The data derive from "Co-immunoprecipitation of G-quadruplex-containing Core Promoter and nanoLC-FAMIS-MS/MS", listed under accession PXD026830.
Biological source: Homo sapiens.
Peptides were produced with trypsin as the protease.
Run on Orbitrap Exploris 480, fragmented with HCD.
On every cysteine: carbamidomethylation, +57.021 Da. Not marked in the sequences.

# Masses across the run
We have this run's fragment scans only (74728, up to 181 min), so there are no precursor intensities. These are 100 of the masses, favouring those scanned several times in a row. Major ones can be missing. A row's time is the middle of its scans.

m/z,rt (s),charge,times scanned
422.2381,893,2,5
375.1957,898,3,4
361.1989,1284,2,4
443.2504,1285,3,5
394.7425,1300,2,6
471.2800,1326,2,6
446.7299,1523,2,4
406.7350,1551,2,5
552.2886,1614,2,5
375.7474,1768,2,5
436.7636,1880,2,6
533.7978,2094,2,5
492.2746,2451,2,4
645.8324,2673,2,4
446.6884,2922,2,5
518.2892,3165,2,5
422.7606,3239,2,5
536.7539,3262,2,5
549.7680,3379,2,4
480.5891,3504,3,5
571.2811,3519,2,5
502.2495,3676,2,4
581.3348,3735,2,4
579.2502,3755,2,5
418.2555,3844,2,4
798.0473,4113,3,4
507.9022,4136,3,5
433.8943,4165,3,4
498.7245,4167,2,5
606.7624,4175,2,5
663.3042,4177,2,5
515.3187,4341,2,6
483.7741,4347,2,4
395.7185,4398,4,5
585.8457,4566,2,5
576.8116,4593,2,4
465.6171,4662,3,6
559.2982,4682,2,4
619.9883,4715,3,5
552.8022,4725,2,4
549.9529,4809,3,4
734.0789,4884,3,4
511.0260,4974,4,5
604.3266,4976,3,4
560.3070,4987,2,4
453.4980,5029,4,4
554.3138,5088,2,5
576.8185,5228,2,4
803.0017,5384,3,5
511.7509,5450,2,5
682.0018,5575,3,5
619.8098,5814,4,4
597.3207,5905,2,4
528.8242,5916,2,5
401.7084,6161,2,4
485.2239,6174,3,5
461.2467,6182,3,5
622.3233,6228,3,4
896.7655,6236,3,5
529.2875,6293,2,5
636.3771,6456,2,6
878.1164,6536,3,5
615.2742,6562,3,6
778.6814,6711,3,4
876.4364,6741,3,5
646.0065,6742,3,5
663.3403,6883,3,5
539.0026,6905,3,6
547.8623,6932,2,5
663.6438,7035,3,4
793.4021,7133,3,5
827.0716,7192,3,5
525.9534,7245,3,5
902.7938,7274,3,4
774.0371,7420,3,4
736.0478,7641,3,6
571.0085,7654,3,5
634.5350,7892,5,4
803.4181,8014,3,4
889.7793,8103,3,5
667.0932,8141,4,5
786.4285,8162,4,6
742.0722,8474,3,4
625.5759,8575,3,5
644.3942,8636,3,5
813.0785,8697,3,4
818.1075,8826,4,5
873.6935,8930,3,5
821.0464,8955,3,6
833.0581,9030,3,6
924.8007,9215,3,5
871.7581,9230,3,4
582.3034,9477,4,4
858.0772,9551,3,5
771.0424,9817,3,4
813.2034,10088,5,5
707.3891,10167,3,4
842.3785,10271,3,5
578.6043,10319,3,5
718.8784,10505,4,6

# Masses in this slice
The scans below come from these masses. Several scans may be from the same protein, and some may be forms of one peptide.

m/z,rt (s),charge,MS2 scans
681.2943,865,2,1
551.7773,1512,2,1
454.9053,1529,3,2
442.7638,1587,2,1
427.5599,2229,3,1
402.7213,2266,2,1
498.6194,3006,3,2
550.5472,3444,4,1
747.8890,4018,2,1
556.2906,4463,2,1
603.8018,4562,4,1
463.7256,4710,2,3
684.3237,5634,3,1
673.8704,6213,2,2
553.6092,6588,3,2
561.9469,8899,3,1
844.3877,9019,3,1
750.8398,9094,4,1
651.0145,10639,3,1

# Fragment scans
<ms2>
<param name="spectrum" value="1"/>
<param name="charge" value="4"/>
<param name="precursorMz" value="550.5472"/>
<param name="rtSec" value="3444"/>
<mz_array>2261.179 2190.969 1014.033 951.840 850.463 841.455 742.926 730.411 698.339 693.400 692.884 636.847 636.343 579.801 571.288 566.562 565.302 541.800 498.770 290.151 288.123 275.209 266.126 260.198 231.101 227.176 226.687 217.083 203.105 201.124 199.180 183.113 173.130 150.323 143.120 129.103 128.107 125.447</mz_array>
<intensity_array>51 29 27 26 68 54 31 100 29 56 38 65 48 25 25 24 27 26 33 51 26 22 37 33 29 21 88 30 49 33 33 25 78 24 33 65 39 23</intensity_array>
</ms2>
Assignment: VTEGLTDVILYHQPDDKKK 0.90
From: Heterogeneous nuclear ribonucleoprotein Q (SYNCRIP, O60506)
Peak identities: 129.103 is y1-H2O, 173.130 is a2, 183.113 is b2-H2O, 201.124 is b2, 275.209 is y2, 571.288 is y9-NH3(2+), 579.801 is y9(2+), 636.343 is y10(2+), 636.847 is y10(2+) M+1, 692.884 is y11(2+), 698.339 is b7-H2O, 730.411 is y6, 850.463 is y14(2+)

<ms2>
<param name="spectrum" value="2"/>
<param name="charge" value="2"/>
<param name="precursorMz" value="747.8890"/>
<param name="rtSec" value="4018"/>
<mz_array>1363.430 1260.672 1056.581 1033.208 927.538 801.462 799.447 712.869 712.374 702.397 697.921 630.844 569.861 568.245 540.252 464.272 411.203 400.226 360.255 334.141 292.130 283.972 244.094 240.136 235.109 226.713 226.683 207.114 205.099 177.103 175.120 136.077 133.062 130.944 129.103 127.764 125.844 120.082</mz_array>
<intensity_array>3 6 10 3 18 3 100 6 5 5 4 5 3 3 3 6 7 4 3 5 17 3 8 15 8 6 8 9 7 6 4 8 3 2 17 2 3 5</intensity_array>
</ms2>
Assignment: AYGFEKPSAIQQR 0.99
From: Eukaryotic initiation factor 4A-III (EIF4A3, P38919) (or a close relative)
Peak identities: 120.082 is F immonium, 136.077 is Y immonium, 175.120 is y1, 177.103 is internal GF-CO, 205.099 is internal GF, 207.114 is a2, 235.109 is b2, 292.130 is b3, 334.141 is internal GFE, 400.226 is y7(2+), 464.272 is y8(2+), 568.245 is b5, 630.844 is y11(2+), 702.397 is y6, 712.374 is y12(2+), 712.869 is y12(2+) M+1, 799.447 is y7, 927.538 is y8, 1056.581 is y9, 1260.672 is y11

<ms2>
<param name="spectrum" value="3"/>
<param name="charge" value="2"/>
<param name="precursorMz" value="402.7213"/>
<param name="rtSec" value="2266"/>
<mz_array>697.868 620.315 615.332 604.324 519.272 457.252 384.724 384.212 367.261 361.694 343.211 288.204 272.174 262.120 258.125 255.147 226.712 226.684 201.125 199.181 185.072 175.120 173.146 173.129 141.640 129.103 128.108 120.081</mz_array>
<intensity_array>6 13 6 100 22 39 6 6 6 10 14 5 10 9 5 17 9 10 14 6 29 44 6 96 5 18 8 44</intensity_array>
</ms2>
Assignment: SLFNAPR 0.99
From: 28S rRNA (cytosine(4447)-C(5))-methyltransferase (NOP2, P46087)
Peak identities: 120.081 is F immonium, 173.129 is a2, 175.120 is y1, 201.125 is b2, 255.147 is y2-NH3, 262.120 is internal FN, 272.174 is y2, 343.211 is y3, 457.252 is y4, 604.324 is y5

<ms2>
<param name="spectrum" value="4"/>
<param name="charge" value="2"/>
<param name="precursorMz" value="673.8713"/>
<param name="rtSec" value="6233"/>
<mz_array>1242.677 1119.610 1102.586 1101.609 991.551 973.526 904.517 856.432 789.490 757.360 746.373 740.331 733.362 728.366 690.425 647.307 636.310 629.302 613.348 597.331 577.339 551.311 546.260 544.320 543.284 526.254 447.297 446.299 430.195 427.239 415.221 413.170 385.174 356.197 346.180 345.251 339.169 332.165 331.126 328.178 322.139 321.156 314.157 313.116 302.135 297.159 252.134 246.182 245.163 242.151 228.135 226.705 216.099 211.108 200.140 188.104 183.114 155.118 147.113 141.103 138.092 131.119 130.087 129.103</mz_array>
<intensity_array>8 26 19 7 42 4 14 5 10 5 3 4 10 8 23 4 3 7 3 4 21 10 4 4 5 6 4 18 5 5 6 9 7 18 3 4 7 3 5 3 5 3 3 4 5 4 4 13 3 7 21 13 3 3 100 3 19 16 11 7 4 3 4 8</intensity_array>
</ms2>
Assignment: NLQSDVLMTVVK 0.99
From: ATP-dependent DNA/RNA helicase DHX36 (DHX36, Q9H2U1)
Peak identities: 129.103 is y1-H2O, 130.087 is y1-NH3, 147.113 is y1, 188.104 is internal QS-CO, 200.140 is a2, 211.108 is b2-NH3, 216.099 is internal QS, 228.135 is b2, 242.151 is internal LQ, 246.182 is y2, 302.135 is internal SDV, 313.116 is internal QSD-H2O, 331.126 is internal QSD, 332.165 is internal MTV, 339.169 is b3-NH3, 345.251 is y3, 346.180 is internal LMT, 356.197 is b3, 415.221 is internal SDVL, 430.195 is internal QSDV, 446.299 is y4, 577.339 is y5, 690.425 is y6, 789.490 is y7, 904.517 is y8, 991.551 is y9, 1101.609 is y10-H2O, 1102.586 is y10-NH3, 1119.610 is y10

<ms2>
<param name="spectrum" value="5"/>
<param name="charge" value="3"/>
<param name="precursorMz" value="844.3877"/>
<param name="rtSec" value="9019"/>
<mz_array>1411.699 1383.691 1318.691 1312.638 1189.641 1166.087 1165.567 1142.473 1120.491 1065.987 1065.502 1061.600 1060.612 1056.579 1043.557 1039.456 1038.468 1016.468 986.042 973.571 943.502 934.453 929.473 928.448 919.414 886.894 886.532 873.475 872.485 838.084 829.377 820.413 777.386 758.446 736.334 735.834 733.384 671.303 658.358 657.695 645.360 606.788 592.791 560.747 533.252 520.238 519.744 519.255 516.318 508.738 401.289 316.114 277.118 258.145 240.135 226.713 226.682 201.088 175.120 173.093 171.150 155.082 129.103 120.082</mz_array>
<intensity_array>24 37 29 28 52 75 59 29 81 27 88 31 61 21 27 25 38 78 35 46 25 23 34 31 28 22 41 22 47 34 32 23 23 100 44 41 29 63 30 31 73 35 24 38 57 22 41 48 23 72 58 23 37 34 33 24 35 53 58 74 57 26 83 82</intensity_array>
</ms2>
Assignment: unassigned

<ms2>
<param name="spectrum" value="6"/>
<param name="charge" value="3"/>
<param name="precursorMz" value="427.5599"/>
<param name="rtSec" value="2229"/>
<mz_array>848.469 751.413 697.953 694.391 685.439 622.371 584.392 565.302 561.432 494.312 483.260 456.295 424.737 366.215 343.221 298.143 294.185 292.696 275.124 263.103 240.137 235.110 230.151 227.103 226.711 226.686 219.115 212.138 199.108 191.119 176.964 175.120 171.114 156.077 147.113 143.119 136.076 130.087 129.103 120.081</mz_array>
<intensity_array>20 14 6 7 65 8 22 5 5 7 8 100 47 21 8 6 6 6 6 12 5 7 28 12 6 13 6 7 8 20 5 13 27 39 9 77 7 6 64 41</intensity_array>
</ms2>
Assignment: VAFDPEQKPLH 0.99
From: Ribosomal RNA processing protein 1 homolog B (RRP1B, Q14684)
Peak identities: 120.081 is F immonium, 143.119 is a2, 156.077 is y1, 171.114 is b2, 366.215 is y3, 424.737 is y7(2+), 483.260 is internal PEQK, 494.312 is y4, 622.371 is y5, 751.413 is y6, 848.469 is y7

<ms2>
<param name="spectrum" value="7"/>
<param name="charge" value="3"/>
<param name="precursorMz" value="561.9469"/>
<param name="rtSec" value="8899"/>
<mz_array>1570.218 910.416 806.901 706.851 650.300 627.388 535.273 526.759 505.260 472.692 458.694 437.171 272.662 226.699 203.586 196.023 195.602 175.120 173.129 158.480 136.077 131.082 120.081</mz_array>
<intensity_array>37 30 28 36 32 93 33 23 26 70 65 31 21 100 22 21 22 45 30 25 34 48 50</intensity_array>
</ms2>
Assignment: ASLLDDYQLPEILR with a calcium ion in place of two protons (+37.947 Da) (unlocalised) 0.40
From: ATP-dependent DNA/RNA helicase DHX36 (DHX36, Q9H2U1), if the peptide is right
Peak identities: 131.082 is a2, 136.077 is Y immonium, 175.120 is y1, 627.388 is y5, 650.300 is y10(2+), 806.901 is y13(2+)

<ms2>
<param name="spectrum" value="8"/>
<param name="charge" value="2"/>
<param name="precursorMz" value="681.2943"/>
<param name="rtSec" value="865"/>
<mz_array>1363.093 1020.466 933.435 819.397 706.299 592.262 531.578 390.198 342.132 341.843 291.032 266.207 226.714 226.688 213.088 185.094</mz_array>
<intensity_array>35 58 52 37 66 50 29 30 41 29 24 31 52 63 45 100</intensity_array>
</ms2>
Assignment: DPESNINSDNEK 0.99
From: ATP-dependent DNA/RNA helicase DHX36 (DHX36, Q9H2U1)
Peak identities: 185.094 is a2, 213.088 is b2, 342.132 is b3, 390.198 is y3, 592.262 is y5, 706.299 is y6, 819.397 is y7, 933.435 is y8, 1020.466 is y9

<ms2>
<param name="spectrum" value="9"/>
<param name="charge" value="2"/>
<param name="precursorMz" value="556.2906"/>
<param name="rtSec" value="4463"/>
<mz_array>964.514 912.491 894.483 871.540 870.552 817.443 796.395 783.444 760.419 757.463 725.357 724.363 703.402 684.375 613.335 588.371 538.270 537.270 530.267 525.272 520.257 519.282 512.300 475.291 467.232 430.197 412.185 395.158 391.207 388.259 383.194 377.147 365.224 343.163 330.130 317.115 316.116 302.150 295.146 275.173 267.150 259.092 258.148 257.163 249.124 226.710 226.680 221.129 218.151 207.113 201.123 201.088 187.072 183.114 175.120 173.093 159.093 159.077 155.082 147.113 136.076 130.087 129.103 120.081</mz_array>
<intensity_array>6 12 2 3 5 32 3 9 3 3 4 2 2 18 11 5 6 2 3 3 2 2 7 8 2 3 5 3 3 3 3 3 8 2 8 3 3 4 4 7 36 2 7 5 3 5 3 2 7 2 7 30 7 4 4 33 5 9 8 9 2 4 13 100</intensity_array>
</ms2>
Assignment: FFGGDISIQK 0.99
From: ATP-dependent DNA/RNA helicase DHX36 (DHX36, Q9H2U1)
Peak identities: 120.081 is F immonium, 129.103 is y1-H2O, 130.087 is y1-NH3, 147.113 is y1, 183.114 is internal IS-H2O, 201.123 is internal IS, 257.163 is y2-H2O, 258.148 is y2-NH3, 267.150 is a2, 275.173 is y2, 295.146 is b2, 343.163 is internal GGDI, 377.147 is internal FGGD, 388.259 is y3, 475.291 is y4, 588.371 is y5, 703.402 is y6, 760.419 is y7, 817.443 is y8, 964.514 is y9

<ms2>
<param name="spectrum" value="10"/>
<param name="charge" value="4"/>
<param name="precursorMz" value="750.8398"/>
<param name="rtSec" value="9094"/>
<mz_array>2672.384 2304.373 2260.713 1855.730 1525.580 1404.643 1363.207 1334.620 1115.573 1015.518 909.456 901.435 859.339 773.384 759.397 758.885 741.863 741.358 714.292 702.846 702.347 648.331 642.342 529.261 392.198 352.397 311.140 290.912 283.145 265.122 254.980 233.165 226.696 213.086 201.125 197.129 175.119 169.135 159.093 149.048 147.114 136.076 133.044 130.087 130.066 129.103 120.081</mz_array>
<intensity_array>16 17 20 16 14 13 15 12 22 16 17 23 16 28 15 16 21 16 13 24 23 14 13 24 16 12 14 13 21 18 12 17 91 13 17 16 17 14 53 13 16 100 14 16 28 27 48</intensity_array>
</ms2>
Assignment: YEKDYCWEYFLSSNTLQMLHNMK 0.90
From: ATP-dependent DNA/RNA helicase DHX36 (DHX36, Q9H2U1)
Peak identities: 120.081 is F immonium, 129.103 is y1-H2O, 130.087 is y1-NH3, 133.044 is C(cam) immonium, 136.076 is Y immonium, 147.114 is y1, 159.093 is W immonium, 201.125 is internal LS, 265.122 is a2, 283.145 is internal YF-CO, 311.140 is internal YF, 392.198 is y3, 529.261 is y4, 642.342 is y5, 702.347 is y12(2+), 702.846 is y12(2+) M+1, 758.885 is y13(2+), 773.384 is y6, 859.339 is b6, 901.435 is y7, 1115.573 is y9

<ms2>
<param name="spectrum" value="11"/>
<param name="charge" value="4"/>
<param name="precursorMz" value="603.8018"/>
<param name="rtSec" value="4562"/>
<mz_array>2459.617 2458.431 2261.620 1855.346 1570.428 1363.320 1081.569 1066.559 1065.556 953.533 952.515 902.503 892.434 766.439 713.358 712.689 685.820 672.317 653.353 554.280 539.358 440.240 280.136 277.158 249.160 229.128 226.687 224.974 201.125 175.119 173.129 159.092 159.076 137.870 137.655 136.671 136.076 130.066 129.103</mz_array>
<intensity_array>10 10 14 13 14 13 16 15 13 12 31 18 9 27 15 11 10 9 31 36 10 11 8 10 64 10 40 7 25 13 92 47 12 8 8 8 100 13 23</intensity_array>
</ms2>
Assignment: YIGTGHADTTKWEWLVNQHR 0.90
From: Splicing factor 3B subunit 5 (SF3B5, Q9BWJ5)
Peak identities: 136.076 is Y immonium, 159.076 is internal GT, 159.092 is W immonium, 175.119 is y1, 249.160 is a2, 277.158 is b2, 440.240 is y3, 554.280 is y4, 653.353 is y5, 712.689 is y18(3+), 766.439 is y6, 892.434 is y14(2+), 952.515 is y7, 1081.569 is y8

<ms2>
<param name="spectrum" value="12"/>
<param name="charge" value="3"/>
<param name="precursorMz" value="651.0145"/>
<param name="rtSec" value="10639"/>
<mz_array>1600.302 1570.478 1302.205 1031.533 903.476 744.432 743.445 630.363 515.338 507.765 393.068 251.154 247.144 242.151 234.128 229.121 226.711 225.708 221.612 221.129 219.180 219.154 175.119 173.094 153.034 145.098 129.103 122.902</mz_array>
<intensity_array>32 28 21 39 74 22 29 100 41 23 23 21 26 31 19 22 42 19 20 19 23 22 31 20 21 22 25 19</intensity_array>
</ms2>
Assignment: TATFSISVLQCLDIQVR 0.90
From: Eukaryotic initiation factor 4A-III (EIF4A3, P38919)
Peak identities: 145.098 is a2, 173.094 is b2, 175.119 is y1, 229.121 is internal LD, 242.151 is internal LQ, 507.765 is y8-NH3(2+), 515.338 is y4, 630.363 is y5, 743.445 is y6, 903.476 is y7, 1031.533 is y8

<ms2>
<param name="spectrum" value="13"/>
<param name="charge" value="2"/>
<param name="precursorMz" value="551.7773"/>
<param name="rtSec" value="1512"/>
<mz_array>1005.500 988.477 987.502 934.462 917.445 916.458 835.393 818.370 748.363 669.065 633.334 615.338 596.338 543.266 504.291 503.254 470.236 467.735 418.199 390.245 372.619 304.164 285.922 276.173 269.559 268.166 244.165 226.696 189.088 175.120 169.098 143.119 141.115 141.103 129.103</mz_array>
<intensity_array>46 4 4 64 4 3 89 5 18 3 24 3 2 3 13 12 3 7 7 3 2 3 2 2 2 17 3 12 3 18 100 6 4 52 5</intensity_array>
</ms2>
Assignment: PAVSDENSKR 0.99
From: 28S rRNA (cytosine(4447)-C(5))-methyltransferase (NOP2, P46087)
Peak identities: 141.103 is a2, 169.098 is b2, 175.120 is y1, 268.166 is b3, 390.245 is y3, 418.199 is y7(2+), 467.735 is y8(2+), 503.254 is y9(2+), 504.291 is y4, 543.266 is p-NH3(2+), 633.334 is y5, 748.363 is y6, 818.370 is y7-NH3, 835.393 is y7, 916.458 is y8-H2O, 934.462 is y8, 988.477 is y9-NH3, 1005.500 is y9

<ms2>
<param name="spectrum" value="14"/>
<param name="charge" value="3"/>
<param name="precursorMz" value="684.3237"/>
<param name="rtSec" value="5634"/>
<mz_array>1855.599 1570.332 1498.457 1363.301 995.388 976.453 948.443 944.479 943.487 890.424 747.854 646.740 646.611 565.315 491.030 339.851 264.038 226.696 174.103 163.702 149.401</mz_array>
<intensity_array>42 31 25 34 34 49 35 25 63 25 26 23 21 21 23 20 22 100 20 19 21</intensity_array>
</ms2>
Assignment: VGDGDLSAEEIPENEVSLR + a sodium ion in place of a proton (+21.982 Da) (site open) 0.40
From: Ribosomal RNA processing protein 1 homolog B (RRP1B, Q14684), if the peptide is right
Peak identities: 747.854 is y13(2+), 890.424 is y16(2+), 943.487 is y8, 976.453 is y18(2+), 995.388 is b10

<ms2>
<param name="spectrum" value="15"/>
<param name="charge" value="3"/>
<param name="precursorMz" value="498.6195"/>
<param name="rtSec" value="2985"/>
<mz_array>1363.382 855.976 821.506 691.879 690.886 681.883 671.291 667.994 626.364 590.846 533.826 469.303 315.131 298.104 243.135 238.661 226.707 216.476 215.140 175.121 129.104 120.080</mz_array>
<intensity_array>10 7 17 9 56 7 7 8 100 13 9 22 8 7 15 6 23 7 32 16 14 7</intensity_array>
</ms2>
Assignment: LEANEVPRPVTLR 0.99
From: 28S rRNA (cytosine(4447)-C(5))-methyltransferase (NOP2, P46087)
Peak identities: 175.121 is y1, 215.140 is a2, 243.135 is b2, 315.131 is internal EAN, 469.303 is y8(2+), 533.826 is y9(2+), 590.846 is y10(2+), 626.364 is y11(2+), 681.883 is y12-H2O(2+), 690.886 is y12(2+), 821.506 is y7-NH3

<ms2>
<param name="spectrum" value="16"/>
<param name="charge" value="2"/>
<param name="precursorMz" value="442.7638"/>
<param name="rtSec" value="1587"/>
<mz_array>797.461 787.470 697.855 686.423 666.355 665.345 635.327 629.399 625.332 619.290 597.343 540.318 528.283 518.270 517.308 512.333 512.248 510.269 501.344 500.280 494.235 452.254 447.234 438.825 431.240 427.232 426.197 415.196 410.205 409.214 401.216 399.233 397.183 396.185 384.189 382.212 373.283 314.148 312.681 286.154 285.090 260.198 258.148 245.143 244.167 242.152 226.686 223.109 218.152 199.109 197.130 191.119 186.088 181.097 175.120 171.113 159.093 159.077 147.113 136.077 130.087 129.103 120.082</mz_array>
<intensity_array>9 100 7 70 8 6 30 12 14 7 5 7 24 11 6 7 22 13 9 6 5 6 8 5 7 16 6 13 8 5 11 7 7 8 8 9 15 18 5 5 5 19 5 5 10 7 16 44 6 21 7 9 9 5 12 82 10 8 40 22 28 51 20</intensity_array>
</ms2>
Assignment: PTGGAQLLK 0.99
From: Ribosomal RNA processing protein 1 homolog B (RRP1B, Q14684)
Peak identities: 129.103 is y1-H2O, 130.087 is y1-NH3, 147.113 is y1, 159.077 is internal TG, 171.113 is a2, 181.097 is b2-H2O, 186.088 is internal GGA, 199.109 is b2, 242.152 is internal QL, 260.198 is y2, 314.148 is internal GGAQ, 373.283 is y3, 384.189 is b5, 494.235 is b6-H2O, 501.344 is y4, 512.248 is b6, 625.332 is b7, 629.399 is y6, 686.423 is y7, 787.470 is y8

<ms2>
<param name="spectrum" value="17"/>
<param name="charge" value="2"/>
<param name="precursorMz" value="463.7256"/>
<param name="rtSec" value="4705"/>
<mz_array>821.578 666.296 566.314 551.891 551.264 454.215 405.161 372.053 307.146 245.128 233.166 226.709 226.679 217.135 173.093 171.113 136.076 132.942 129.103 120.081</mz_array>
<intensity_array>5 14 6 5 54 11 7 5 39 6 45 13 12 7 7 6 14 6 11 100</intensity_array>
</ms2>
Assignment: FIDPFCK 0.98
From: Ribosomal RNA processing protein 1 homolog B (RRP1B, Q14684)
Peak identities: 120.081 is F immonium, 129.103 is y1-H2O, 217.135 is internal PF-CO, 233.166 is a2, 245.128 is internal PF, 307.146 is y2, 405.161 is internal PFC, 454.215 is y3, 551.264 is y4, 666.296 is y5

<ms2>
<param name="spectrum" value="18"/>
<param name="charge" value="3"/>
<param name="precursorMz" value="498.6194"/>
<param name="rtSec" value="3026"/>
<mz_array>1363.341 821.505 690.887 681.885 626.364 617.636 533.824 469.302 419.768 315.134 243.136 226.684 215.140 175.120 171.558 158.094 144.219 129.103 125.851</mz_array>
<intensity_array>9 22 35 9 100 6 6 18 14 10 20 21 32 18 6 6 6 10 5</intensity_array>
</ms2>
Same precursor as scan 15. Shared peaks include that scan's b2, y1, y8(2+), y9(2+), y11(2+) and y12(2+).
Assignment: LEANEVPRPVTLR 0.99
From: 28S rRNA (cytosine(4447)-C(5))-methyltransferase (NOP2, P46087)
Peak identities: 158.094 is y1-NH3, 175.120 is y1, 215.140 is a2, 243.136 is b2, 419.768 is y7(2+), 469.302 is y8(2+), 533.824 is y9(2+), 626.364 is y11(2+), 681.885 is y12-H2O(2+), 690.887 is y12(2+), 821.505 is y7-NH3

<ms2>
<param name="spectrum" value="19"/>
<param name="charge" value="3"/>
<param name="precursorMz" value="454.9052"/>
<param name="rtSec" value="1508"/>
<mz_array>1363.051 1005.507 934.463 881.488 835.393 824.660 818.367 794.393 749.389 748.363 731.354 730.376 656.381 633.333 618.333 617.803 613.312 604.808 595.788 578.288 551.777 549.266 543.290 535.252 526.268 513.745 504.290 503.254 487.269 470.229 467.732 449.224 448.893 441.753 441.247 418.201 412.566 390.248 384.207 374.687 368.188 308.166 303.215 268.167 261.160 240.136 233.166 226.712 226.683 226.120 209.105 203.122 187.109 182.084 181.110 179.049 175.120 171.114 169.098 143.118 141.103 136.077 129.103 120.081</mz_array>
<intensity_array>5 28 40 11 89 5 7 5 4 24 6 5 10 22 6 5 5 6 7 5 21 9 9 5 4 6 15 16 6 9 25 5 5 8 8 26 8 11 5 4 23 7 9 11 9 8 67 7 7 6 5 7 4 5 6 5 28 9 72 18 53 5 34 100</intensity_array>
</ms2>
Relative to scan 13, this peptide measures about 260.15 Da heavier. Recurring here: scan 13's y5, y6, y7, y7(2+), y8, y8(2+), y9 and y9(2+).
Assignment: FLPAVSDENSKR 0.99
From: 28S rRNA (cytosine(4447)-C(5))-methyltransferase (NOP2, P46087)
Peak identities: 120.081 is F immonium, 141.103 is internal PA-CO, 143.118 is internal AV-CO, 169.098 is internal PA, 171.114 is internal AV, 175.120 is y1, 187.109 is internal VS, 233.166 is a2, 261.160 is b2, 268.167 is internal PAV, 303.215 is y2, 308.166 is y5-H2O(2+), 368.188 is y10(3+), 374.687 is y6(2+), 390.248 is y3, 418.201 is y7(2+), 467.732 is y8(2+), 470.229 is internal PAVSD, 487.269 is y4-NH3, 503.254 is y9(2+), 504.290 is y4, 551.777 is y10(2+), 633.333 is y5, 730.376 is b7, 748.363 is y6, 818.367 is y7-NH3, 835.393 is y7, 934.463 is y8, 1005.507 is y9

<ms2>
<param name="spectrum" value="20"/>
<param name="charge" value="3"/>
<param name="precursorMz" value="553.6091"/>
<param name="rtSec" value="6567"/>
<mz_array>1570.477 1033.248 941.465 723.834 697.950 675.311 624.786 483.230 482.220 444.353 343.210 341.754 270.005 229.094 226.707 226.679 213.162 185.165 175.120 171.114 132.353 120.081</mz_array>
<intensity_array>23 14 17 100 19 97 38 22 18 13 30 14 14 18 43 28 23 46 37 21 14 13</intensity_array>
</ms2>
Assignment: LVPTGLDFGQEGFTR plus a sodium ion in place of a proton (+21.982 Da), site not determined 0.40
From: 28S rRNA (cytosine(4447)-C(5))-methyltransferase (NOP2, P46087), if the peptide is right
Peak identities: 120.081 is F immonium, 171.114 is internal GL, 175.120 is y1, 185.165 is a2, 213.162 is b2, 482.220 is y8(2+), 624.786 is y11(2+), 675.311 is y12(2+), 723.834 is y13(2+)

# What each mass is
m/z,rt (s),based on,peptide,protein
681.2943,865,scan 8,DPESNINSDNEK,DHX36
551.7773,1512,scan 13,PAVSDENSKR,NOP2
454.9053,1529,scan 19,FLPAVSDENSKR,NOP2
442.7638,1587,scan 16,PTGGAQLLK,RRP1B
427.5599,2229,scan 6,VAFDPEQKPLH,RRP1B
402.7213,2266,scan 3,SLFNAPR,NOP2
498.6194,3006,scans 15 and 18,LEANEVPRPVTLR,NOP2
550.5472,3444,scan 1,VTEGLTDVILYHQPDDKKK,SYNCRIP
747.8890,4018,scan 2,AYGFEKPSAIQQR,EIF4A3 (or a close relative)
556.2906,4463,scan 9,FFGGDISIQK,DHX36
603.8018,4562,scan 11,YIGTGHADTTKWEWLVNQHR,SF3B5
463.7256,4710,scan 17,FIDPFCK,RRP1B
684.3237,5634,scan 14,"VGDGDLSAEEIPENEVSLR, carrying a sodium ion in place of a proton (+21.982 Da) at an undetermined site (only a guess)","RRP1B, if the peptide is right"
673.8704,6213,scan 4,NLQSDVLMTVVK,DHX36
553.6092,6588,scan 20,"LVPTGLDFGQEGFTR, carrying a sodium ion in place of a proton (+21.982 Da) at an undetermined site (only a guess)","NOP2, if the peptide is right"
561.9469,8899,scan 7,ASLLDDYQLPEILR with a calcium ion in place of two protons (+37.947 Da) (unlocalised) (only a guess),"DHX36, if the peptide is right"
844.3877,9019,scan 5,unlabelled,-
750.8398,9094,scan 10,YEKDYCWEYFLSSNTLQMLHNMK,DHX36
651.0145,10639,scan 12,TATFSISVLQCLDIQVR,EIF4A3

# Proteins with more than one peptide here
- Scans 2 and 12: 2 peptides of Eukaryotic initiation factor 4A-III (EIF4A3, P38919). These scans cover residues 55-67 and 89-105 of its 411 residues. 1 of the peptides could also come from a close relative.
- Scans 3, 13, 15, 18 and 19: 4 peptides of 28S rRNA (cytosine(4447)-C(5))-methyltransferase (NOP2, P46087). These scans cover residues 31-42, 96-102 and 301-313 of its 812 residues. Scan 20 may belong here too.
- Scans 4, 8, 9 and 10: 4 peptides of ATP-dependent DNA/RNA helicase DHX36 (DHX36, Q9H2U1). These scans cover residues 340-351, 776-798, 818-829 and 912-921 of its 1008 residues. Scan 7 may belong here too.
- Scans 6, 16 and 17: 3 peptides of Ribosomal RNA processing protein 1 homolog B (RRP1B, Q14684). These scans cover residues 192-198, 514-522 and 713-723 of its 758 residues. Scan 14 may belong here too.